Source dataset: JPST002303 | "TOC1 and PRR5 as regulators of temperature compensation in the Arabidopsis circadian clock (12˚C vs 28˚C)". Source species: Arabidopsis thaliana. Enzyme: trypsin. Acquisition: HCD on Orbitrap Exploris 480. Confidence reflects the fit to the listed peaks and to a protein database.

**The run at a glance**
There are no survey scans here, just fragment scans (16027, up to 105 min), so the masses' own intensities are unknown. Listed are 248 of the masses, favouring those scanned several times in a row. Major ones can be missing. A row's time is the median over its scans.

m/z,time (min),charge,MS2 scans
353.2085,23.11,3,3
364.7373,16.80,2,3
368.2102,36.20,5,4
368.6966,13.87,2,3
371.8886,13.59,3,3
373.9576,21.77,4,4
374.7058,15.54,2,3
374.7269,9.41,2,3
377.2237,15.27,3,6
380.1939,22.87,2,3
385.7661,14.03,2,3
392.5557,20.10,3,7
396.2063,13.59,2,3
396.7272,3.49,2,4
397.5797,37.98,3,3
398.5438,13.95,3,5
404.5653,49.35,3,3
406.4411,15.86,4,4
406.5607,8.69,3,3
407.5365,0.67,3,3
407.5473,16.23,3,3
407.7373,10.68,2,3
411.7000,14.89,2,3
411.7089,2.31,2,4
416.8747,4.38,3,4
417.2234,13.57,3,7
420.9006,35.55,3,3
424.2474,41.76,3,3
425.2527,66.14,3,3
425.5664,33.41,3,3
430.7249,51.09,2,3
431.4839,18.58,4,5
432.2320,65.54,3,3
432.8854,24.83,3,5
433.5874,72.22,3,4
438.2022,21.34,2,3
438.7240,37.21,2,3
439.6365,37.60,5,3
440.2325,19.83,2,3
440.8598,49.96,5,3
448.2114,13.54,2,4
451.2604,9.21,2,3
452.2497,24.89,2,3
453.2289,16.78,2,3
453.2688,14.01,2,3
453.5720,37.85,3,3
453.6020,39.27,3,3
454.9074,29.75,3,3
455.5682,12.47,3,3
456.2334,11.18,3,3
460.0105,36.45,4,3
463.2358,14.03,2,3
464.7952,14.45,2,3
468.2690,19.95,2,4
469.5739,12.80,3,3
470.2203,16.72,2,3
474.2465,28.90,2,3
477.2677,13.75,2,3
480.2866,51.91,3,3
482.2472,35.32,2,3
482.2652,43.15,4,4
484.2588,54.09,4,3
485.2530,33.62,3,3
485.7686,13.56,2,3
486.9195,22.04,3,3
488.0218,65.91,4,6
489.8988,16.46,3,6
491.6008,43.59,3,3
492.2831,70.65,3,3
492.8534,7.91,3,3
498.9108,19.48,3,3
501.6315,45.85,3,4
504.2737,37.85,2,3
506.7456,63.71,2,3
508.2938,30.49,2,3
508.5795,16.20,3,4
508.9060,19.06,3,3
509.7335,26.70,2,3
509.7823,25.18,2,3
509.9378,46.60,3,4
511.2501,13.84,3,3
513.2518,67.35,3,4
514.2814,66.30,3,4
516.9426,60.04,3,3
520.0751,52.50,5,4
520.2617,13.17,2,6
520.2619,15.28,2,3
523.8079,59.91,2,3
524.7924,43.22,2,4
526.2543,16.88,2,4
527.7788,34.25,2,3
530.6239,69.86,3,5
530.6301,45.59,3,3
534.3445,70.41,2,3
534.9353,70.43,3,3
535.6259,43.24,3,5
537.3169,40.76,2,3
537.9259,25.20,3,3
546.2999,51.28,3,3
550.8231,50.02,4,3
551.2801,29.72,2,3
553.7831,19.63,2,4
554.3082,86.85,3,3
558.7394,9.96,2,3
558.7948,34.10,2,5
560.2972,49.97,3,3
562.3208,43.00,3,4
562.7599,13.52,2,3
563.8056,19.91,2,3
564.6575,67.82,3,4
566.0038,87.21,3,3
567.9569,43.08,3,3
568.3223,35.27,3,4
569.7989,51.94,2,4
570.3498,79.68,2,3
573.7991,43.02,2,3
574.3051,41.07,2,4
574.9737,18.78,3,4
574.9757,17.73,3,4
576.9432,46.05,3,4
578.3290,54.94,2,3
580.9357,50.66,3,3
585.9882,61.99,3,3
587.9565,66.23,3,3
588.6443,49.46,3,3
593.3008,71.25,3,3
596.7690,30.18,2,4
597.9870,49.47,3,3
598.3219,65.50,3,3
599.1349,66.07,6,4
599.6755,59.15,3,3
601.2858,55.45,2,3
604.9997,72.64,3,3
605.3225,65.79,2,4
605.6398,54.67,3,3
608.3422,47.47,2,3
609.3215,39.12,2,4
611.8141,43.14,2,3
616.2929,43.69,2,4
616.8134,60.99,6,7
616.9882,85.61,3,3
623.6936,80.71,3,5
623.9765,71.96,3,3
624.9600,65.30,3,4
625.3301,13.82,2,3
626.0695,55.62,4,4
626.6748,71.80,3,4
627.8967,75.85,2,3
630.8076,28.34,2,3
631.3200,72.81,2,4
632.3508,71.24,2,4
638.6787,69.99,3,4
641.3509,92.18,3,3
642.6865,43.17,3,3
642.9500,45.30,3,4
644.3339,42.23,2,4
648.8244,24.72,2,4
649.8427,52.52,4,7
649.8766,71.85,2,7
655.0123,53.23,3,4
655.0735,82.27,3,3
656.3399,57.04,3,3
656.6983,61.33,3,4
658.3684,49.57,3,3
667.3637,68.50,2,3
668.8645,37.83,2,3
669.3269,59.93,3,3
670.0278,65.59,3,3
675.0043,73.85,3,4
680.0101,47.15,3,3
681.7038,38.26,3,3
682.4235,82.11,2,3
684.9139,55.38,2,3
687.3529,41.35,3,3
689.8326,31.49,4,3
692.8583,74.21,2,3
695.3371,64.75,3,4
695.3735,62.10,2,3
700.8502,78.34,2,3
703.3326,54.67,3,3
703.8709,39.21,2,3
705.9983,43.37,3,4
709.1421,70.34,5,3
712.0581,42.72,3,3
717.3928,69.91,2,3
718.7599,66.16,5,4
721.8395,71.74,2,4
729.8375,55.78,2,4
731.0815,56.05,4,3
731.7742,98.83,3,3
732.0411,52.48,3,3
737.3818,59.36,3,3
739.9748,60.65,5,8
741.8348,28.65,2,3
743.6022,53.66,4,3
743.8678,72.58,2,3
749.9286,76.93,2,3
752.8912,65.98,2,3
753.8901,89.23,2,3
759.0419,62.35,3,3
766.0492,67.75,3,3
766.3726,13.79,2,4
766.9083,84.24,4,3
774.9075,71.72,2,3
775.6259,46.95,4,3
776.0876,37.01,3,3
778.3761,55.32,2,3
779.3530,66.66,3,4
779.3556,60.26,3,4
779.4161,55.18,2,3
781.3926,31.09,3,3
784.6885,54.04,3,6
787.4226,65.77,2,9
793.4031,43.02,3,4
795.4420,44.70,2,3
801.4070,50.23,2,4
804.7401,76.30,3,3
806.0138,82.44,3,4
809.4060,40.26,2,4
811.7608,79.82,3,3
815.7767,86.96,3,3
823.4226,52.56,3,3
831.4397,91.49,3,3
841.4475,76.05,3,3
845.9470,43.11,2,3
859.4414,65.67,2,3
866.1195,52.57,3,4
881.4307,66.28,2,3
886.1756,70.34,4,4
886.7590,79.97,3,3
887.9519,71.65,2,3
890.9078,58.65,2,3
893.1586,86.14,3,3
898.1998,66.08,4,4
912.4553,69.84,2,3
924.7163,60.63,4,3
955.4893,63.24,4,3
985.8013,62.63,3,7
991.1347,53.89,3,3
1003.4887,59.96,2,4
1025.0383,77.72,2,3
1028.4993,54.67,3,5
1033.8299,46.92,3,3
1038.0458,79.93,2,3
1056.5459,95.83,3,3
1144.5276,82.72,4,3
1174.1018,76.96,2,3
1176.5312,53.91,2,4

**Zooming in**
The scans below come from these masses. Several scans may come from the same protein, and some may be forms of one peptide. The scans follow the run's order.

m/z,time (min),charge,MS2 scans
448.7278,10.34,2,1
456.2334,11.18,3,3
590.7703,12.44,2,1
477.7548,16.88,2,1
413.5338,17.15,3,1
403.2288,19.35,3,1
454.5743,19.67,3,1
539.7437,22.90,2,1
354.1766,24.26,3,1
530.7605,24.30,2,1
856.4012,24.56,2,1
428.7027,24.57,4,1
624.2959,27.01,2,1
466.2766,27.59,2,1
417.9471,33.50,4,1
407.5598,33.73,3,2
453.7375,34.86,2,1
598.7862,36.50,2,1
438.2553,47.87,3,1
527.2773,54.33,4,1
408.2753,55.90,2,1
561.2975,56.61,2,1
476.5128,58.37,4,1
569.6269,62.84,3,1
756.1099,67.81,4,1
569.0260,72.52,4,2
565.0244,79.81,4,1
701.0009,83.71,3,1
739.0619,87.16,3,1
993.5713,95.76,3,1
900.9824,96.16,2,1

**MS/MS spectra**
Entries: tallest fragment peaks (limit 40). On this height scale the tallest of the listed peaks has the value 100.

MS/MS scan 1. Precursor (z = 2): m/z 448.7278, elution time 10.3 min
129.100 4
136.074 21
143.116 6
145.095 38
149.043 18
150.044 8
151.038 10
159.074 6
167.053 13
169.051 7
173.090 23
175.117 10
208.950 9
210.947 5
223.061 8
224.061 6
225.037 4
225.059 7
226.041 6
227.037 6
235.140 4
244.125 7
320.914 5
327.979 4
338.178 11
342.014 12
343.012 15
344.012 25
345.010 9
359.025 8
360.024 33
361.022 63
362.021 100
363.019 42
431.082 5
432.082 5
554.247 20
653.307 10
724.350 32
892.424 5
Proposed peptide: TAAVSEYR [moderate, 65%] / TAAVTDYR [very weak, 30%]
Another sequence also explains some of the peaks.
Fragment ions, taking the likeliest candidate:
129.100 4 unknown
136.074 21 Imm-Y
143.116 6 unknown
145.095 38 a2
149.043 18 unknown
150.044 8 unknown
151.038 10 unknown
159.074 6 unknown
167.053 13 unknown
169.051 7 unknown
173.090 23 b2
175.117 10 y1
208.950 9 unknown
210.947 5 unknown
223.061 8 unknown
224.061 6 unknown
225.037 4 unknown
225.059 7 unknown
226.041 6 unknown
227.037 6 unknown
235.140 4 unknown
244.125 7 b3
320.914 5 unknown
327.979 4 unknown
338.178 11 y2
342.014 12 unknown
343.012 15 unknown
344.012 25 unknown
345.010 9 unknown
359.025 8 unknown
360.024 33 unknown
361.022 63 unknown
362.021 100 unknown
363.019 42 unknown
431.082 5 unknown
432.082 5 unknown
554.247 20 y4
653.307 10 y5
724.350 32 y6
892.424 5 unknown

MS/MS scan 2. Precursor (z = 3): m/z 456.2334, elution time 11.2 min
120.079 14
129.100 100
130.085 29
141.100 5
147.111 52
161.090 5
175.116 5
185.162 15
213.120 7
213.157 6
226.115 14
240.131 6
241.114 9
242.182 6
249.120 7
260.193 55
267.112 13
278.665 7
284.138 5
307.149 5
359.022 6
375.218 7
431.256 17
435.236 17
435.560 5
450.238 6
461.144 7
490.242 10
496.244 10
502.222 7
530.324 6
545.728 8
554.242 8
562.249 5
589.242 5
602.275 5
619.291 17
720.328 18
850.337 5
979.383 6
Proposed peptide: KEFNKTEDDLK [very strong, 99%]
Fragment ions:
120.079 14 Imm-F
129.100 100 y1-H2O
130.085 29 y1-NH3
141.100 5 unknown
147.111 52 y1
161.090 5 unknown
175.116 5 unknown
185.162 15 unknown
213.120 7 unknown
213.157 6 unknown
226.115 14 unknown
240.131 6 b2-H2O
241.114 9 b2-NH3
242.182 6 y2-H2O
249.120 7 unknown
260.193 55 y2
267.112 13 unknown
278.665 7 unknown
284.138 5 unknown
307.149 5 unknown
359.022 6 unknown
375.218 7 y3
431.256 17 unknown
435.236 17 unknown
435.560 5 unknown
450.238 6 unknown
461.144 7 int(TEDD)
490.242 10 y4
496.244 10 unknown
502.222 7 b4-NH3
530.324 6 unknown
545.728 8 b9-NH3^2
554.242 8 b9^2
562.249 5 unknown
589.242 5 unknown
602.275 5 b10-NH3^2
619.291 17 unknown
720.328 18 y6
850.337 5 unknown
979.383 6 unknown

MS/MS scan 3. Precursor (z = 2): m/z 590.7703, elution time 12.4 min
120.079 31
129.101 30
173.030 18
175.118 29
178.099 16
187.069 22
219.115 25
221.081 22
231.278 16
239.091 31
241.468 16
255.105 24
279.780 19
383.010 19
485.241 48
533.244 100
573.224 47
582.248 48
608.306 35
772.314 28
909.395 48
Proposed peptide: DRGEDAAGFSR [strong, 90%]
Fragment ions:
120.079 31 Imm-F
129.101 30 unknown
173.030 18 unknown
175.118 29 y1
178.099 16 unknown
187.069 22 int(GE)
219.115 25 unknown
221.081 22 unknown
231.278 16 unknown
239.091 31 unknown
241.468 16 unknown
255.105 24 b2-NH3
279.780 19 unknown
383.010 19 unknown
485.241 48 unknown
533.244 100 y10^2
573.224 47 b5
582.248 48 precursor-NH3^2
608.306 35 y6
772.314 28 b8
909.395 48 y9

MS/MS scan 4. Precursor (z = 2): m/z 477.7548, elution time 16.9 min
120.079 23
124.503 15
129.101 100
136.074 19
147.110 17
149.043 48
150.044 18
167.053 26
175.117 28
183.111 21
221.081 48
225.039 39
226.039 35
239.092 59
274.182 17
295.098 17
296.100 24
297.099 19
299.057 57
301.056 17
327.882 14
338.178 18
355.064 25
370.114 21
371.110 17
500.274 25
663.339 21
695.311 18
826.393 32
Proposed peptide: KYYPEVR [strong, 90%]
Fragment ions:
120.079 23 unknown
124.503 15 unknown
129.101 100 unknown
136.074 19 Imm-Y
147.110 17 unknown
149.043 48 unknown
150.044 18 unknown
167.053 26 unknown
175.117 28 y1
183.111 21 unknown
221.081 48 unknown
225.039 39 unknown
226.039 35 unknown
239.092 59 unknown
274.182 17 unknown
295.098 17 unknown
296.100 24 unknown
297.099 19 unknown
299.057 57 unknown
301.056 17 unknown
327.882 14 unknown
338.178 18 unknown
355.064 25 unknown
370.114 21 unknown
371.110 17 unknown
500.274 25 y4
663.339 21 y5
695.311 18 unknown
826.393 32 unknown

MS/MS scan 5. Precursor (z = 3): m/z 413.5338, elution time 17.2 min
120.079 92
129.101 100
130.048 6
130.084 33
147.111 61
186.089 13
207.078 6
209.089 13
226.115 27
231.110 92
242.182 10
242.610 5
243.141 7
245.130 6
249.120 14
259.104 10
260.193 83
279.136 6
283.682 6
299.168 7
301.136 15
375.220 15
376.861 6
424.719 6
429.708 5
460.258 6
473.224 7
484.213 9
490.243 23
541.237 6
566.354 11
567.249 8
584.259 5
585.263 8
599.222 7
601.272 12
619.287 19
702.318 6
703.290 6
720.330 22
Relative to scan 2, the neutral mass is about 128.10 Da lighter. Shared peaks include that scan's y1, y2, y3, y4 and y6.
Proposed peptide: EFNKTEDDLK [very strong, 99%]
Fragment ions:
120.079 92 Imm-F
129.101 100 y1-H2O
130.048 6 unknown
130.084 33 y1-NH3
147.111 61 y1
186.089 13 unknown
207.078 6 unknown
209.089 13 unknown
226.115 27 unknown
231.110 92 unknown
242.182 10 y2-H2O
242.610 5 unknown
243.141 7 int(NK)
245.130 6 unknown
249.120 14 a2
259.104 10 b2-H2O
260.193 83 y2
279.136 6 unknown
283.682 6 unknown
299.168 7 unknown
301.136 15 y5-H2O^2
375.220 15 y3
376.861 6 unknown
424.719 6 y7^2
429.708 5 unknown
460.258 6 unknown
473.224 7 y4-NH3
484.213 9 unknown
490.243 23 y4
541.237 6 unknown
566.354 11 unknown
567.249 8 unknown
584.259 5 unknown
585.263 8 unknown
599.222 7 unknown
601.272 12 y5-H2O
619.287 19 y5
702.318 6 y6-H2O
703.290 6 unknown
720.330 22 y6

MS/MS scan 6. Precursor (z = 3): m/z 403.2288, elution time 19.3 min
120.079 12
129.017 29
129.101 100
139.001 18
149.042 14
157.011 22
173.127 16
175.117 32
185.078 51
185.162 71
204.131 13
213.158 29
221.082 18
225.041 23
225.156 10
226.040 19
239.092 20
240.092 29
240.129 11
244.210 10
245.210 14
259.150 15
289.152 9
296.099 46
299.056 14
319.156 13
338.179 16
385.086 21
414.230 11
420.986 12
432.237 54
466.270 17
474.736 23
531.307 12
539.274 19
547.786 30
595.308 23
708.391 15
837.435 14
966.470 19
Proposed peptide: LKEEIEKYR [very strong, 99%]
Fragment ions:
120.079 12 unknown
129.017 29 unknown
129.101 100 unknown
139.001 18 unknown
149.042 14 unknown
157.011 22 unknown
173.127 16 unknown
175.117 32 y1
185.078 51 unknown
185.162 71 unknown
204.131 13 unknown
213.158 29 unknown
221.082 18 unknown
225.041 23 unknown
225.156 10 b2-NH3
226.040 19 unknown
239.092 20 unknown
240.092 29 unknown
240.129 11 unknown
244.210 10 unknown
245.210 14 unknown
259.150 15 unknown
289.152 9 y4-H2O^2
296.099 46 unknown
299.056 14 unknown
319.156 13 unknown
338.179 16 y2
385.086 21 unknown
414.230 11 unknown
420.986 12 unknown
432.237 54 unknown
466.270 17 y3
474.736 23 y7-H2O^2
531.307 12 unknown
539.274 19 y8-NH3^2
547.786 30 y8^2
595.308 23 y4
708.391 15 y5
837.435 14 y6
966.470 19 y7

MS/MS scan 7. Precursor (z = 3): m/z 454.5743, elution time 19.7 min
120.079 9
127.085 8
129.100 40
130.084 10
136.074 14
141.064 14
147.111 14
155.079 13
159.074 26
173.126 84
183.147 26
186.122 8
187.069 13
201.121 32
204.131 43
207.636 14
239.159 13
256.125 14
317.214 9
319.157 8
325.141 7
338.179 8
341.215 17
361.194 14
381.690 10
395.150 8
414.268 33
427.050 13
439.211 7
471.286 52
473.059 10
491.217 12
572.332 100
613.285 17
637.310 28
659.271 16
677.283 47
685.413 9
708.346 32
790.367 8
Proposed peptide: GEM(ox)KGSAITGPIGK [very strong, 99%]
Fragment ions:
120.079 9 unknown
127.085 8 int(GP-CO)
129.100 40 y1-H2O
130.084 10 y1-NH3
136.074 14 unknown
141.064 14 unknown
147.111 14 y1
155.079 13 int(GP)
159.074 26 a2
173.126 84 unknown
183.147 26 unknown
186.122 8 y2-H2O
187.069 13 b2
201.121 32 unknown
204.131 43 y2
207.636 14 y4^2
239.159 13 unknown
256.125 14 int(TGP)
317.214 9 y3
319.157 8 unknown
325.141 7 unknown
338.179 8 unknown
341.215 17 unknown
361.194 14 unknown
381.690 10 unknown
395.150 8 unknown
414.268 33 y4
427.050 13 unknown
439.211 7 unknown
471.286 52 y5
473.059 10 unknown
491.217 12 unknown
572.332 100 y6
613.285 17 b7-CH4SO
637.310 28 unknown
659.271 16 b7-H2O
677.283 47 b7
685.413 9 y7
708.346 32 unknown
790.367 8 b8

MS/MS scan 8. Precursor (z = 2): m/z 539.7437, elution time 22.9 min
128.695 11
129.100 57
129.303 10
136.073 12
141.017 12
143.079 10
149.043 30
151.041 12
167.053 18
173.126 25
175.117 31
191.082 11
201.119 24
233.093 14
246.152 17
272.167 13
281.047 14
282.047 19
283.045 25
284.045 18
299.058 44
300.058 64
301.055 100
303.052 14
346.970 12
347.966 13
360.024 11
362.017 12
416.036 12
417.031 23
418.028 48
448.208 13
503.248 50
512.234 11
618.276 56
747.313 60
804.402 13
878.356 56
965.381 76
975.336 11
Proposed peptide: LSMEDAQER [very strong, 99%]
Fragment ions:
128.695 11 unknown
129.100 57 unknown
129.303 10 unknown
136.073 12 unknown
141.017 12 unknown
143.079 10 unknown
149.043 30 unknown
151.041 12 unknown
167.053 18 unknown
173.126 25 a2
175.117 31 y1
191.082 11 unknown
201.119 24 b2
233.093 14 unknown
246.152 17 unknown
272.167 13 unknown
281.047 14 unknown
282.047 19 unknown
283.045 25 unknown
284.045 18 unknown
299.058 44 unknown
300.058 64 unknown
301.055 100 unknown
303.052 14 unknown
346.970 12 unknown
347.966 13 unknown
360.024 11 unknown
362.017 12 unknown
416.036 12 unknown
417.031 23 unknown
418.028 48 unknown
448.208 13 unknown
503.248 50 y4
512.234 11 unknown
618.276 56 y5
747.313 60 y6
804.402 13 unknown
878.356 56 y7
965.381 76 y8
975.336 11 unknown

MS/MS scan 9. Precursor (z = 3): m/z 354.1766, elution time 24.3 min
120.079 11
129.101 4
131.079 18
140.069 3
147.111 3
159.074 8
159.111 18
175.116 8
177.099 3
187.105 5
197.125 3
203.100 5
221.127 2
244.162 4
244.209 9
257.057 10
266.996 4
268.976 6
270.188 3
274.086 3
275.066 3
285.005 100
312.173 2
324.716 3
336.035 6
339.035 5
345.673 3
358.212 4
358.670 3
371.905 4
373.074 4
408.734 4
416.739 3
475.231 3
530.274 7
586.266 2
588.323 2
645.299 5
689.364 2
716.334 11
Proposed peptide: SASVADAFHR [very strong, 99%]
Fragment ions:
120.079 11 Imm-F
129.101 4 unknown
131.079 18 a2
140.069 3 unknown
147.111 3 unknown
159.074 8 b2
159.111 18 unknown
175.116 8 y1
177.099 3 unknown
187.105 5 unknown
197.125 3 unknown
203.100 5 unknown
221.127 2 unknown
244.162 4 unknown
244.209 9 unknown
257.057 10 unknown
266.996 4 unknown
268.976 6 unknown
270.188 3 unknown
274.086 3 unknown
275.066 3 unknown
285.005 100 unknown
312.173 2 y2
324.716 3 unknown
336.035 6 unknown
339.035 5 unknown
345.673 3 unknown
358.212 4 unknown
358.670 3 y6^2
371.905 4 unknown
373.074 4 unknown
408.734 4 unknown
416.739 3 unknown
475.231 3 unknown
530.274 7 y4
586.266 2 unknown
588.323 2 unknown
645.299 5 y5
689.364 2 unknown
716.334 11 y6

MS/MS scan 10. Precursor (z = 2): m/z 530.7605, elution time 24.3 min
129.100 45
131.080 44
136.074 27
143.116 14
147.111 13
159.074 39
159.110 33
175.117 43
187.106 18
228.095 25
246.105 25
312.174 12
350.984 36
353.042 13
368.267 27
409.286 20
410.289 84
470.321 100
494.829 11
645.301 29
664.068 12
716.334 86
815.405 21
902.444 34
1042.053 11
The same neutral mass as scan 9, in a different charge state and at about the same time. Shared peaks include that scan's b2, y1, y2, y5 and y6.
Proposed peptide: SASVADAFHR [very strong, 99%]
Fragment ions:
129.100 45 unknown
131.080 44 a2
136.074 27 unknown
143.116 14 unknown
147.111 13 unknown
159.074 39 b2
159.110 33 int(SV-CO)
175.117 43 y1
187.106 18 int(SV)
228.095 25 b3-H2O
246.105 25 b3
312.174 12 y2
350.984 36 unknown
353.042 13 unknown
368.267 27 unknown
409.286 20 unknown
410.289 84 unknown
470.321 100 unknown
494.829 11 unknown
645.301 29 y5
664.068 12 unknown
716.334 86 y6
815.405 21 y7
902.444 34 y8
1042.053 11 unknown

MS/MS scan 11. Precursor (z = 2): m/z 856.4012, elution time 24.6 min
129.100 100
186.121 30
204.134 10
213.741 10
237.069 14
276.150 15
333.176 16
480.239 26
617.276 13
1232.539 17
Proposed peptide: KLESSSHYNADFGKE [weak, 60%]
Fragment ions:
129.100 100 unknown
186.121 30 unknown
204.134 10 unknown
213.741 10 unknown
237.069 14 unknown
276.150 15 unknown
333.176 16 y3
480.239 26 y4
617.276 13 unknown
1232.539 17 b11

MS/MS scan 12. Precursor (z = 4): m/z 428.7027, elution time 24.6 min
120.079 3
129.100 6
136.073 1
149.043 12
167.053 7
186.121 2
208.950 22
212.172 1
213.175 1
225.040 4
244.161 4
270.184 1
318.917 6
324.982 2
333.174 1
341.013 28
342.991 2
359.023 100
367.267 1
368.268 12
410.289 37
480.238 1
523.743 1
Proposed peptide: KLESSSHYNADFGKE [strong, 90%]
Fragment ions:
120.079 3 Imm-F
129.100 6 unknown
136.073 1 Imm-Y
149.043 12 unknown
167.053 7 unknown
186.121 2 b3^2
208.950 22 unknown
212.172 1 unknown
213.175 1 unknown
225.040 4 unknown
244.161 4 unknown
270.184 1 unknown
318.917 6 unknown
324.982 2 unknown
333.174 1 y3
341.013 28 unknown
342.991 2 unknown
359.023 100 unknown
367.267 1 unknown
368.268 12 unknown
410.289 37 unknown
480.238 1 y4
523.743 1 b9^2

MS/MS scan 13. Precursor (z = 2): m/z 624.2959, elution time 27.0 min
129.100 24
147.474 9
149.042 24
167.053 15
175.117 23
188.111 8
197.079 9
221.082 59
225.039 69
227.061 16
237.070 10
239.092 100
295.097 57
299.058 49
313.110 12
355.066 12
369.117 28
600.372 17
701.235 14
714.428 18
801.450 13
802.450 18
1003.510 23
Proposed peptide: EDDSSNAQLLR [very strong, 99%]
Fragment ions:
129.100 24 unknown
147.474 9 unknown
149.042 24 unknown
167.053 15 unknown
175.117 23 y1
188.111 8 unknown
197.079 9 unknown
221.082 59 unknown
225.039 69 unknown
227.061 16 b2-H2O
237.070 10 unknown
239.092 100 unknown
295.097 57 unknown
299.058 49 unknown
313.110 12 unknown
355.066 12 unknown
369.117 28 unknown
600.372 17 y5
701.235 14 b7-H2O
714.428 18 y6
801.450 13 y7
802.450 18 unknown
1003.510 23 y9

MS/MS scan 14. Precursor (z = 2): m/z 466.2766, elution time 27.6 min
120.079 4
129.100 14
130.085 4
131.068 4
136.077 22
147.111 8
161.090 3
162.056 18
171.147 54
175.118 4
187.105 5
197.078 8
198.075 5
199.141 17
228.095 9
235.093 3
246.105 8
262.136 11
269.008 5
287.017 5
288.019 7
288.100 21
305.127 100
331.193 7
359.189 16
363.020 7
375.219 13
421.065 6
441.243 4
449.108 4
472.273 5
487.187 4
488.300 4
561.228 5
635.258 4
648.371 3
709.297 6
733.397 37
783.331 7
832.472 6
Proposed peptide: VVSSAIIDK [very strong, 99%]
Fragment ions:
120.079 4 unknown
129.100 14 y1-H2O
130.085 4 y1-NH3
131.068 4 unknown
136.077 22 unknown
147.111 8 y1
161.090 3 unknown
162.056 18 unknown
171.147 54 a2
175.118 4 unknown
187.105 5 unknown
197.078 8 unknown
198.075 5 unknown
199.141 17 b2
228.095 9 int(SSA-H2O)
235.093 3 unknown
246.105 8 int(SSA)
262.136 11 y2
269.008 5 unknown
287.017 5 unknown
288.019 7 unknown
288.100 21 unknown
305.127 100 unknown
331.193 7 unknown
359.189 16 int(SSAI)
363.020 7 unknown
375.219 13 y3
421.065 6 unknown
441.243 4 unknown
449.108 4 unknown
472.273 5 unknown
487.187 4 unknown
488.300 4 y4
561.228 5 unknown
635.258 4 unknown
648.371 3 unknown
709.297 6 unknown
733.397 37 y7
783.331 7 unknown
832.472 6 y8

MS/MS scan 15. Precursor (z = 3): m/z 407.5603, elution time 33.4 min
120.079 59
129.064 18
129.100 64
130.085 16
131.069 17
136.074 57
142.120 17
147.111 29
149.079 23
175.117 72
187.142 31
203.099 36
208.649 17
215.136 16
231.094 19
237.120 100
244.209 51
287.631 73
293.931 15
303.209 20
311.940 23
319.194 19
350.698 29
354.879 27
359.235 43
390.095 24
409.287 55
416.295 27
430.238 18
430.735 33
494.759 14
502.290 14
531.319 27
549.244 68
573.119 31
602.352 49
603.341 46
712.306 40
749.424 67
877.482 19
Proposed peptide: ITEQFADLKR [very strong, 99%]
Fragment ions:
120.079 59 Imm-F
129.064 18 unknown
129.100 64 unknown
130.085 16 unknown
131.069 17 unknown
136.074 57 unknown
142.120 17 unknown
147.111 29 unknown
149.079 23 unknown
175.117 72 y1
187.142 31 a2
203.099 36 unknown
208.649 17 y3^2
215.136 16 b2
231.094 19 unknown
237.120 100 unknown
244.209 51 unknown
287.631 73 unknown
293.931 15 unknown
303.209 20 y2
311.940 23 unknown
319.194 19 unknown
350.698 29 unknown
354.879 27 unknown
359.235 43 unknown
390.095 24 unknown
409.287 55 unknown
416.295 27 y3
430.238 18 y7-H2O^2
430.735 33 y7-NH3^2
494.759 14 y8-H2O^2
502.290 14 unknown
531.319 27 y4
549.244 68 unknown
573.119 31 unknown
602.352 49 y5
603.341 46 unknown
712.306 40 unknown
749.424 67 y6
877.482 19 y7

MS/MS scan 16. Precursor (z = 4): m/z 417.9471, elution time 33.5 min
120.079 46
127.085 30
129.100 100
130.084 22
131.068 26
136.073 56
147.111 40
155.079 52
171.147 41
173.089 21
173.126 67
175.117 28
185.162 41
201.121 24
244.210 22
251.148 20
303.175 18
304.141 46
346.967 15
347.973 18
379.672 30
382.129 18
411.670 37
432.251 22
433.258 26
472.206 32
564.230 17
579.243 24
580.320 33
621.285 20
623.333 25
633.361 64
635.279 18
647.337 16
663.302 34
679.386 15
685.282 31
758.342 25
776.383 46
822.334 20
Proposed peptide: AERDYVIHEDFM(ox)K [strong, 90%]
Fragment ions:
120.079 46 Imm-F
127.085 30 unknown
129.100 100 y1-H2O
130.084 22 y1-NH3
131.068 26 unknown
136.073 56 Imm-Y
147.111 40 y1
155.079 52 unknown
171.147 41 unknown
173.089 21 a2
173.126 67 unknown
175.117 28 unknown
185.162 41 unknown
201.121 24 unknown
244.210 22 unknown
251.148 20 unknown
303.175 18 unknown
304.141 46 unknown
346.967 15 unknown
347.973 18 unknown
379.672 30 y6-CH4SO^2
382.129 18 int(HED)
411.670 37 y6^2
432.251 22 unknown
433.258 26 unknown
472.206 32 b4
564.230 17 int(ERDY)
579.243 24 unknown
580.320 33 unknown
621.285 20 unknown
623.333 25 unknown
633.361 64 unknown
635.279 18 b5
647.337 16 unknown
663.302 34 unknown
679.386 15 unknown
685.282 31 y5
758.342 25 y6-CH4SO
776.383 46 unknown
822.334 20 y6

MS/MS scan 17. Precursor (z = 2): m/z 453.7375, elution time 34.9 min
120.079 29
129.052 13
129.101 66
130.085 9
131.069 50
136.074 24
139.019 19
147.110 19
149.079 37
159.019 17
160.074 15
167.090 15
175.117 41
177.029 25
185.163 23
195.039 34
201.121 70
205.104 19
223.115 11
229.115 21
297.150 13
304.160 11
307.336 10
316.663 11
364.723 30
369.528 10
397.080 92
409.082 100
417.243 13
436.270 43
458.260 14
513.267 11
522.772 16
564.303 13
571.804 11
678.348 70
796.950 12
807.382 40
Proposed peptide: VENFLER [very strong, 99%]
Fragment ions:
120.079 29 Imm-F
129.052 13 unknown
129.101 66 unknown
130.085 9 unknown
131.069 50 unknown
136.074 24 unknown
139.019 19 unknown
147.110 19 unknown
149.079 37 unknown
159.019 17 unknown
160.074 15 unknown
167.090 15 unknown
175.117 41 y1
177.029 25 unknown
185.163 23 unknown
195.039 34 unknown
201.121 70 a2
205.104 19 unknown
223.115 11 unknown
229.115 21 b2
297.150 13 unknown
304.160 11 y2
307.336 10 unknown
316.663 11 unknown
364.723 30 unknown
369.528 10 unknown
397.080 92 unknown
409.082 100 unknown
417.243 13 y3
436.270 43 unknown
458.260 14 unknown
513.267 11 unknown
522.772 16 unknown
564.303 13 y4
571.804 11 unknown
678.348 70 y5
796.950 12 unknown
807.382 40 y6

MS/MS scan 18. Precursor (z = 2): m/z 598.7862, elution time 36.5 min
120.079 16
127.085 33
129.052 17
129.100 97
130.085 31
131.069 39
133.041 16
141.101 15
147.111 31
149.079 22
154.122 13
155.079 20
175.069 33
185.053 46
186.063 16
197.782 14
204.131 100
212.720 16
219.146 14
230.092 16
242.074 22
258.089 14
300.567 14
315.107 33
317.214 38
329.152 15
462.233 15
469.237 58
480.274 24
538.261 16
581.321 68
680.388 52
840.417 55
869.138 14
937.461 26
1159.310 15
Proposed peptide: DSGPC(cam)VTYIGK [very strong, 99%]
Fragment ions:
120.079 16 unknown
127.085 33 int(GP-CO)
129.052 17 unknown
129.100 97 y1-H2O
130.085 31 y1-NH3
131.069 39 unknown
133.041 16 Imm-C(cam)
141.101 15 unknown
147.111 31 y1
149.079 22 unknown
154.122 13 unknown
155.079 20 int(GP)
175.069 33 a2
185.053 46 b2-H2O
186.063 16 unknown
197.782 14 unknown
204.131 100 y2
212.720 16 unknown
219.146 14 unknown
230.092 16 int(PC(cam)-CO)
242.074 22 b3-H2O
258.089 14 int(PC(cam))
300.567 14 unknown
315.107 33 int(GPC(cam))
317.214 38 y3
329.152 15 unknown
462.233 15 unknown
469.237 58 y8^2
480.274 24 y4
538.261 16 unknown
581.321 68 y5
680.388 52 y6
840.417 55 y7
869.138 14 unknown
937.461 26 y8
1159.310 15 unknown

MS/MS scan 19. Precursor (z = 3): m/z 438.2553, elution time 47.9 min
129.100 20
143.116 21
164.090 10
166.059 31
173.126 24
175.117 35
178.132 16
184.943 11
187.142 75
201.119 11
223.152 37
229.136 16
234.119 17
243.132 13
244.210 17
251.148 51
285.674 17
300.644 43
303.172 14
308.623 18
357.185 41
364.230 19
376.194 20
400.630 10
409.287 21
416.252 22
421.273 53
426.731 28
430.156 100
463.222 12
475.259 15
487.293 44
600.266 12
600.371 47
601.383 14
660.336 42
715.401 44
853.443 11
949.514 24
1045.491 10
Proposed peptide: LHLPHDLALQR [very strong, 99%]
Fragment ions:
129.100 20 unknown
143.116 21 unknown
164.090 10 unknown
166.059 31 unknown
173.126 24 unknown
175.117 35 y1
178.132 16 unknown
184.943 11 unknown
187.142 75 unknown
201.119 11 unknown
223.152 37 a2
229.136 16 unknown
234.119 17 unknown
243.132 13 unknown
244.210 17 unknown
251.148 51 b2
285.674 17 unknown
300.644 43 unknown
303.172 14 y2
308.623 18 unknown
357.185 41 b6^2
364.230 19 b3
376.194 20 unknown
400.630 10 unknown
409.287 21 unknown
416.252 22 y3
421.273 53 unknown
426.731 28 y7^2
430.156 100 unknown
463.222 12 int(LPHD)
475.259 15 y8^2
487.293 44 y4
600.266 12 unknown
600.371 47 y5
601.383 14 unknown
660.336 42 unknown
715.401 44 y6
853.443 11 unknown
949.514 24 y8
1045.491 10 unknown

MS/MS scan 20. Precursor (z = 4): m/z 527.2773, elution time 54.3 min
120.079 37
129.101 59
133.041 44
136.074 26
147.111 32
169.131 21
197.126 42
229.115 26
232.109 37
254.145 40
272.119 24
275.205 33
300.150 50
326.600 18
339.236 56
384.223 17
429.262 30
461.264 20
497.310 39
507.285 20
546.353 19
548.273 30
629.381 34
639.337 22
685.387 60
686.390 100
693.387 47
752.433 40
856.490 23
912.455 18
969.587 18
Proposed peptide: LNRLPSAC(cam)VGDMVM(ox)ATVKK [strong, 85%]
Fragment ions:
120.079 37 unknown
129.101 59 y1-H2O
133.041 44 Imm-C(cam)
136.074 26 unknown
147.111 32 y1
169.131 21 unknown
197.126 42 unknown
229.115 26 unknown
232.109 37 unknown
254.145 40 unknown
272.119 24 int(VGD)
275.205 33 y2
300.150 50 unknown
326.600 18 unknown
339.236 56 unknown
384.223 17 unknown
429.262 30 unknown
461.264 20 unknown
497.310 39 b4
507.285 20 unknown
546.353 19 y5
548.273 30 y10^2
629.381 34 unknown
639.337 22 unknown
685.387 60 unknown
686.390 100 unknown
693.387 47 y6
752.433 40 b7
856.490 23 unknown
912.455 18 b8
969.587 18 unknown

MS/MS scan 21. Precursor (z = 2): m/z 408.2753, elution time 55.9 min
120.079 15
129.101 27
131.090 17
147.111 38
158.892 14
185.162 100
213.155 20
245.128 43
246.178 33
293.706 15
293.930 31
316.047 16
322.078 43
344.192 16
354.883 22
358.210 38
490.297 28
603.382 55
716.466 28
Proposed peptide: VIIMLVK [strong, 95%]
Fragment ions:
120.079 15 unknown
129.101 27 y1-H2O
131.090 17 unknown
147.111 38 y1
158.892 14 unknown
185.162 100 a2
213.155 20 b2
245.128 43 int(IM)
246.178 33 y2
293.706 15 unknown
293.930 31 unknown
316.047 16 unknown
322.078 43 unknown
344.192 16 unknown
354.883 22 unknown
358.210 38 int(IIM)
490.297 28 y4
603.382 55 y5
716.466 28 y6

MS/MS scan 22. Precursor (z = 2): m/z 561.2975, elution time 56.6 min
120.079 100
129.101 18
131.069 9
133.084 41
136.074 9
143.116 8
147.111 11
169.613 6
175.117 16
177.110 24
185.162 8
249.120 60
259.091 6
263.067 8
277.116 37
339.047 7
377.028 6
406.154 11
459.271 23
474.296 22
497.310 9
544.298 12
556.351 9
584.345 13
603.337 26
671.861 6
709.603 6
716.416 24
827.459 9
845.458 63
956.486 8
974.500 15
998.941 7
Proposed peptide: FEELESIVR [very strong, 99%]
Fragment ions:
120.079 100 Imm-F
129.101 18 unknown
131.069 9 unknown
133.084 41 unknown
136.074 9 unknown
143.116 8 unknown
147.111 11 unknown
169.613 6 unknown
175.117 16 y1
177.110 24 unknown
185.162 8 unknown
249.120 60 a2
259.091 6 unknown
263.067 8 unknown
277.116 37 b2
339.047 7 unknown
377.028 6 unknown
406.154 11 b3
459.271 23 unknown
474.296 22 y4
497.310 9 unknown
544.298 12 unknown
556.351 9 unknown
584.345 13 unknown
603.337 26 y5
671.861 6 unknown
709.603 6 unknown
716.416 24 y6
827.459 9 unknown
845.458 63 y7
956.486 8 y8-H2O
974.500 15 y8
998.941 7 unknown

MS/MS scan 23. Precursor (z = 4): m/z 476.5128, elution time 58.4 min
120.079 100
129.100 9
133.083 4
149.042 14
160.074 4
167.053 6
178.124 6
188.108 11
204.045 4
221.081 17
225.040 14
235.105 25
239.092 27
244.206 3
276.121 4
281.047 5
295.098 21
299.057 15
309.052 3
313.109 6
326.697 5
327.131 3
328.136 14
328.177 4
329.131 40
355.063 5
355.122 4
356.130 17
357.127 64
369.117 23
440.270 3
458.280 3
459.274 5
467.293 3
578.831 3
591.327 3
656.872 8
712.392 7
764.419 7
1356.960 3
Proposed peptide: DFLSQGVRPSALKKDEL [strong, 90%]
Fragment ions:
120.079 100 Imm-F
129.100 9 unknown
133.083 4 unknown
149.042 14 unknown
160.074 4 unknown
167.053 6 unknown
178.124 6 unknown
188.108 11 unknown
204.045 4 unknown
221.081 17 unknown
225.040 14 unknown
235.105 25 a2
239.092 27 unknown
244.206 3 unknown
276.121 4 unknown
281.047 5 unknown
295.098 21 unknown
299.057 15 unknown
309.052 3 unknown
313.109 6 unknown
326.697 5 unknown
327.131 3 unknown
328.136 14 unknown
328.177 4 unknown
329.131 40 unknown
355.063 5 unknown
355.122 4 unknown
356.130 17 unknown
357.127 64 unknown
369.117 23 unknown
440.270 3 unknown
458.280 3 unknown
459.274 5 unknown
467.293 3 unknown
578.831 3 y10^2
591.327 3 b16^3
656.872 8 y12^2
712.392 7 y13-NH3^2
764.419 7 y14^2
1356.960 3 unknown

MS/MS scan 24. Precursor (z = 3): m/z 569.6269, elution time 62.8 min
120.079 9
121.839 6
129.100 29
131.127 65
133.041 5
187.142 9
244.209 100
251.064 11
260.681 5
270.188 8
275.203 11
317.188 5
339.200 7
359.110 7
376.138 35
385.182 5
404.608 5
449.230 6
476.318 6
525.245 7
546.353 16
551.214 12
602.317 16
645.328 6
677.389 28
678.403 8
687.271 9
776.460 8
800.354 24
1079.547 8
Proposed peptide: LPSAC(cam)VGDMVMATVKK [strong, 90%]
Fragment ions:
120.079 9 unknown
121.839 6 unknown
129.100 29 y1-H2O
131.127 65 unknown
133.041 5 Imm-C(cam)
187.142 9 unknown
244.209 100 unknown
251.064 11 unknown
260.681 5 unknown
270.188 8 unknown
275.203 11 y2
317.188 5 unknown
339.200 7 y6^2
359.110 7 unknown
376.138 35 unknown
385.182 5 unknown
404.608 5 unknown
449.230 6 unknown
476.318 6 unknown
525.245 7 unknown
546.353 16 y5
551.214 12 unknown
602.317 16 unknown
645.328 6 unknown
677.389 28 y6
678.403 8 unknown
687.271 9 unknown
776.460 8 y7
800.354 24 b8
1079.547 8 y10

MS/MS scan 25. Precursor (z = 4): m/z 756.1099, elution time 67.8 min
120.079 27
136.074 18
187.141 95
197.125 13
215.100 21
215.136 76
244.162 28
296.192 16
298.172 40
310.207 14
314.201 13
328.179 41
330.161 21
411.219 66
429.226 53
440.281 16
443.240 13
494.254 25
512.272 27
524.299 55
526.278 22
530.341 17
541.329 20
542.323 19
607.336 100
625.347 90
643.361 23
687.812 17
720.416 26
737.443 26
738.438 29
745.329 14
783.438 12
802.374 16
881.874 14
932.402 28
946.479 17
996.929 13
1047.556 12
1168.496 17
Proposed peptide: TLISSAITNQETC(cam)LDGFSHDDADKQVR [strong, 90%]
Fragment ions:
120.079 27 Imm-F
136.074 18 unknown
187.141 95 a2
197.125 13 b2-H2O
215.100 21 unknown
215.136 76 b2
244.162 28 unknown
296.192 16 int(LIS-H2O)
298.172 40 unknown
310.207 14 b3-H2O
314.201 13 int(LIS)
328.179 41 unknown
330.161 21 unknown
411.219 66 unknown
429.226 53 unknown
440.281 16 unknown
443.240 13 unknown
494.254 25 unknown
512.272 27 unknown
524.299 55 unknown
526.278 22 unknown
530.341 17 y4
541.329 20 unknown
542.323 19 unknown
607.336 100 unknown
625.347 90 unknown
643.361 23 unknown
687.812 17 y12^2
720.416 26 unknown
737.443 26 unknown
738.438 29 unknown
745.329 14 y13^2
783.438 12 unknown
802.374 16 unknown
881.874 14 y15^2
932.402 28 y16^2
946.479 17 unknown
996.929 13 y17^2
1047.556 12 unknown
1168.496 17 y20^2

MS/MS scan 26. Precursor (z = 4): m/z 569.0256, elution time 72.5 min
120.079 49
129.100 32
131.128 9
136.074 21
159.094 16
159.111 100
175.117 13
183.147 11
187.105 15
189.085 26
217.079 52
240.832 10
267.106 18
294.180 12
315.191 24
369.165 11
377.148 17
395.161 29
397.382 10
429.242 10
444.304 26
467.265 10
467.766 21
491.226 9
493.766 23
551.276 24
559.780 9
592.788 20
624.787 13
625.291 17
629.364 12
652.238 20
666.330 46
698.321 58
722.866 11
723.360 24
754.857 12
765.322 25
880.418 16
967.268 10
Proposed peptide: EHQPC(cam)IIFM(ox)DEIDAIGGRR [strong, 90%]
Fragment ions:
120.079 49 Imm-F
129.100 32 unknown
131.128 9 unknown
136.074 21 unknown
159.094 16 unknown
159.111 100 unknown
175.117 13 y1
183.147 11 unknown
187.105 15 unknown
189.085 26 unknown
217.079 52 unknown
240.832 10 unknown
267.106 18 b2
294.180 12 unknown
315.191 24 y6^2
369.165 11 unknown
377.148 17 b3-H2O
395.161 29 b3
397.382 10 unknown
429.242 10 y8^2
444.304 26 unknown
467.265 10 unknown
467.766 21 unknown
491.226 9 unknown
493.766 23 y9^2
551.276 24 y10^2
559.780 9 unknown
592.788 20 unknown
624.787 13 y11^2
625.291 17 y11^2 13C
629.364 12 y6
652.238 20 b5
666.330 46 y12-CH4SO^2
698.321 58 y12^2
722.866 11 y13-CH4SO^2
723.360 24 unknown
754.857 12 y13^2
765.322 25 b6
880.418 16 unknown
967.268 10 unknown

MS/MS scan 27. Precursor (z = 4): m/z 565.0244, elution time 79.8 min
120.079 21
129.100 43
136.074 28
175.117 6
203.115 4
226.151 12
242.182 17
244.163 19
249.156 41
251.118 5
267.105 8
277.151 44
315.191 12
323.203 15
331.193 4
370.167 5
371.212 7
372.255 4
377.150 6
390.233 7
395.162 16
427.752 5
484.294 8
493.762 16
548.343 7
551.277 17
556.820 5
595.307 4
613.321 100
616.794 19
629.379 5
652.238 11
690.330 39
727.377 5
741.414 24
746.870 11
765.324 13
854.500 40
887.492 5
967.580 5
Compared with scan 26, the neutral mass is about 16.00 Da lighter. The peaks in common include that scan's b2, b3, b5, b6, y1, y6^2, y9^2 and y10^2. Moved by the same mass, divided by the ion's charge: scan 26's y11^2 to 616.79, y12^2 to 690.33, y13^2 to 746.87.
Proposed peptide: EHQPC(cam)IIFMDEIDAIGGRR [strong, 90%]
Fragment ions:
120.079 21 Imm-F
129.100 43 unknown
136.074 28 unknown
175.117 6 y1
203.115 4 unknown
226.151 12 unknown
242.182 17 unknown
244.163 19 unknown
249.156 41 unknown
251.118 5 unknown
267.105 8 b2
277.151 44 unknown
315.191 12 y6^2
323.203 15 unknown
331.193 4 unknown
370.167 5 unknown
371.212 7 y3-NH3
372.255 4 unknown
377.150 6 b3-H2O
390.233 7 unknown
395.162 16 b3
427.752 5 unknown
484.294 8 unknown
493.762 16 y9^2
548.343 7 unknown
551.277 17 y10^2
556.820 5 unknown
595.307 4 unknown
613.321 100 unknown
616.794 19 y11^2
629.379 5 y6
652.238 11 b5
690.330 39 y12^2
727.377 5 y7-NH3
741.414 24 unknown
746.870 11 y13^2
765.324 13 b6
854.500 40 unknown
887.492 5 unknown
967.580 5 unknown

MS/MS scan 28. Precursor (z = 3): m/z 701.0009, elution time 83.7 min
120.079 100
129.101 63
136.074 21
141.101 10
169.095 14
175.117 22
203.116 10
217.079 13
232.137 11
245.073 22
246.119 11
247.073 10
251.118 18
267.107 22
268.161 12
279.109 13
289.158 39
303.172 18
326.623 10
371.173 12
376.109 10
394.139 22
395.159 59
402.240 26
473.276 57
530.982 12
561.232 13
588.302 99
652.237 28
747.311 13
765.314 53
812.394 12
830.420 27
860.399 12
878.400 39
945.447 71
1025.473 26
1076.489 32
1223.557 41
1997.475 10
Against scan 27, this peptide measures about 156.09 Da lighter. Recurring here: that scan's b2, b3, b5 and y1.
Proposed peptide: EHQPC(cam)IIFMDEIDAIGGR [very strong, 99%]
Fragment ions:
120.079 100 Imm-F
129.101 63 unknown
136.074 21 unknown
141.101 10 unknown
169.095 14 unknown
175.117 22 y1
203.116 10 unknown
217.079 13 int(DE-CO)
232.137 11 y2
245.073 22 int(DE)
246.119 11 unknown
247.073 10 int(MD)
251.118 18 unknown
267.107 22 b2
268.161 12 unknown
279.109 13 unknown
289.158 39 y3
303.172 18 unknown
326.623 10 b5^2
371.173 12 unknown
376.109 10 int(MDE)
394.139 22 int(FMD)
395.159 59 b3
402.240 26 y4
473.276 57 y5
530.982 12 unknown
561.232 13 unknown
588.302 99 y6
652.237 28 b5
747.311 13 b6-H2O
765.314 53 unknown
812.394 12 unknown
830.420 27 y8
860.399 12 b7-H2O
878.400 39 b7
945.447 71 y9
1025.473 26 b8
1076.489 32 y10
1223.557 41 y11
1997.475 10 unknown

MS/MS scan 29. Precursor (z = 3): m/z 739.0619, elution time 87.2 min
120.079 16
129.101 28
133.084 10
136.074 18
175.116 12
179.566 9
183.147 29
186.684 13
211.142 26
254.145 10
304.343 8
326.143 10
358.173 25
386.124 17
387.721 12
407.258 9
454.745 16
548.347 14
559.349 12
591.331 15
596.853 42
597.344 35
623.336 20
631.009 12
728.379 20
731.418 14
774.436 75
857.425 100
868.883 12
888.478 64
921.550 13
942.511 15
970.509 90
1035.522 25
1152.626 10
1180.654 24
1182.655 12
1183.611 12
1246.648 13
Proposed peptide: ELRESIELPLM(ox)NPELFLR [strong, 90%]
Fragment ions:
120.079 16 Imm-F
129.101 28 unknown
133.084 10 unknown
136.074 18 unknown
175.116 12 y1
179.566 9 unknown
183.147 29 int(LP-CO)
186.684 13 unknown
211.142 26 int(LP)
254.145 10 unknown
304.343 8 unknown
326.143 10 unknown
358.173 25 int(PLM(ox))
386.124 17 unknown
387.721 12 y6^2
407.258 9 unknown
454.745 16 unknown
548.347 14 y4
559.349 12 unknown
591.331 15 y10-CH4SO^2
596.853 42 unknown
597.344 35 unknown
623.336 20 y10^2
631.009 12 unknown
728.379 20 b6
731.418 14 unknown
774.436 75 y6
857.425 100 b7
868.883 12 unknown
888.478 64 y7
921.550 13 unknown
942.511 15 a8
970.509 90 b8
1035.522 25 y8
1152.626 10 unknown
1180.654 24 b10
1182.655 12 unknown
1183.611 12 unknown
1246.648 13 unknown

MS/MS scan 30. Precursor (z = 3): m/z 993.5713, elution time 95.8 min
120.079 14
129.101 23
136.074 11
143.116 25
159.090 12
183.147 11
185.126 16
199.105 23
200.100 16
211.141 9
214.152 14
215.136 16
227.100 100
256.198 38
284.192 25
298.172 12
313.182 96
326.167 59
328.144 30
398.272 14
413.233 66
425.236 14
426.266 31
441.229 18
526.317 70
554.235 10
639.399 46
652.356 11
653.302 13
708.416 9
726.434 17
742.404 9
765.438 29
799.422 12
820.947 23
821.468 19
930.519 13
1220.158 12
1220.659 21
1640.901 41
Proposed peptide: not identified

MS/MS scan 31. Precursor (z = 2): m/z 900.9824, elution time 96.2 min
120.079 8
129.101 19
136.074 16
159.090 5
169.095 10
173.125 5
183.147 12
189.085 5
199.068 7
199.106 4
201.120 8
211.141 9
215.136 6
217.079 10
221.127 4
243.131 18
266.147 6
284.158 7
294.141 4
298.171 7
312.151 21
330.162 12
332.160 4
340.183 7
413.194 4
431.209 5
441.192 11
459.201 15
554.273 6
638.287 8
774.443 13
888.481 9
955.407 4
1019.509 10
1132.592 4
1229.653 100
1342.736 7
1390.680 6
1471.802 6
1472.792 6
Proposed peptide: ESIELPLMNPELFLR [strong, 90%]
Fragment ions:
120.079 8 Imm-F
129.101 19 unknown
136.074 16 unknown
159.090 5 unknown
169.095 10 unknown
173.125 5 int(SI-CO)
183.147 12 int(LP-CO)
189.085 5 a2
199.068 7 b2-H2O
199.106 4 unknown
201.120 8 int(SI)
211.141 9 int(LP)
215.136 6 int(IE-CO)
217.079 10 b2
221.127 4 unknown
243.131 18 int(IE)
266.147 6 unknown
284.158 7 unknown
294.141 4 unknown
298.171 7 unknown
312.151 21 b3-H2O
330.162 12 b3
332.160 4 unknown
340.183 7 int(ELP)
413.194 4 unknown
431.209 5 a4
441.192 11 b4-H2O
459.201 15 b4
554.273 6 b5-H2O
638.287 8 unknown
774.443 13 y6
888.481 9 y7
955.407 4 unknown
1019.509 10 unknown
1132.592 4 y9
1229.653 100 y10
1342.736 7 y11
1390.680 6 unknown
1471.802 6 unknown
1472.792 6 unknown

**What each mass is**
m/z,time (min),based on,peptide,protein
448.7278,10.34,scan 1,TAAVSEYR (uncertain),"RPT4A, if the peptide is right"
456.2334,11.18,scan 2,KEFNKTEDDLK,RPT4A (or a close relative)
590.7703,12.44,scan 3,DRGEDAAGFSR,OBE4
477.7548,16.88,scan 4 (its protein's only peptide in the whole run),KYYPEVR,HPAT1 (rests on one peptide)
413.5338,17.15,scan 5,EFNKTEDDLK,RPT4A (or a close relative)
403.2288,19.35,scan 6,LKEEIEKYR,STA1
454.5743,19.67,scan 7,GEM(ox)KGSAITGPIGK,RPL23A
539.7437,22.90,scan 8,LSMEDAQER,OBE4
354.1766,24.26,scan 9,SASVADAFHR,OBE4
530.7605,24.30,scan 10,SASVADAFHR,OBE4
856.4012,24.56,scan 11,KLESSSHYNADFGKE (uncertain),"RPT4A (or a close relative), if the peptide is right"
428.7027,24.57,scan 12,KLESSSHYNADFGKE,RPT4A (or a close relative)
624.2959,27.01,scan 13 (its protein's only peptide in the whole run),EDDSSNAQLLR,IRT1 (rests on one peptide)
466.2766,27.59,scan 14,VVSSAIIDK,RPT4A (or a close relative)
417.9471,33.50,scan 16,AERDYVIHEDFM(ox)K,RPT4A (or a close relative)
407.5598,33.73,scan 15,ITEQFADLKR,STA1
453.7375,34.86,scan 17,VENFLER,RPS9B (or a close relative)
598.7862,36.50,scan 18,DSGPC(cam)VTYIGK,PGD2
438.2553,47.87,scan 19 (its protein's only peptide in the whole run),LHLPHDLALQR,hypothetical protein (A0A7G2DWC5) (rests on one peptide)
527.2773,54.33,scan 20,LNRLPSAC(cam)VGDMVM(ox)ATVKK,RPL23A
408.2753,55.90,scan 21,VIIMLVK,PGD2
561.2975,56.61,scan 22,FEELESIVR,OBE4
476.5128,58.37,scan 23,DFLSQGVRPSALKKDEL,BGLU23
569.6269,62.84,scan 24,LPSAC(cam)VGDMVMATVKK,RPL23A
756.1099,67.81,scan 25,TLISSAITNQETC(cam)LDGFSHDDADKQVR,PME3
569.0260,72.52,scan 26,EHQPC(cam)IIFM(ox)DEIDAIGGRR,RPT4A (or a close relative)
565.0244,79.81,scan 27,EHQPC(cam)IIFMDEIDAIGGRR,RPT4A (or a close relative)
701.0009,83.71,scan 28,EHQPC(cam)IIFMDEIDAIGGR,RPT4A (or a close relative)
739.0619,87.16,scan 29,ELRESIELPLM(ox)NPELFLR,RPT4A (or a close relative)
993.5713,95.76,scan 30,unknown,-
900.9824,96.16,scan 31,ESIELPLMNPELFLR,RPT4A (or a close relative)

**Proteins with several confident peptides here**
- Scans 2, 5, 12, 14, 16, 26, 27, 28, 29 and 31: 9 peptides of 26S proteasome regulatory subunit 10B homolog A (RPT4A, Q9SEI3). These scans cover residues 44-54, 150-167, 204-212, 230-248, 363-375 and 385-399 of its 399 residues. Each could also come from a close relative. Scans 1 and 11 may belong here too.
- Scans 3, 8, 9, 10 and 22: 4 peptides of Protein OBERON 4 (OBE4, Q84TI3). These scans cover residues 43-53, 1024-1033, 1056-1064 and 1109-1117 of its 1162 residues.
- Scans 6 and 15: 2 peptides of Protein STABILIZED1 (STA1, Q9ZT71). These scans cover residues 221-229 and 235-244 of its 1029 residues.
- Scans 7, 20 and 24: 3 peptides of Large ribosomal subunit protein uL14x/uL14z/uL14y (RPL23A, P49690). These scans cover residues 49-67 and 110-123 of its 140 residues.
- Scans 18 and 21: 2 peptides of 6-phosphogluconate dehydrogenase, decarboxylating 2 (PGD2, Q9FWA3). These scans cover residues 74-80 and 170-180 of its 486 residues.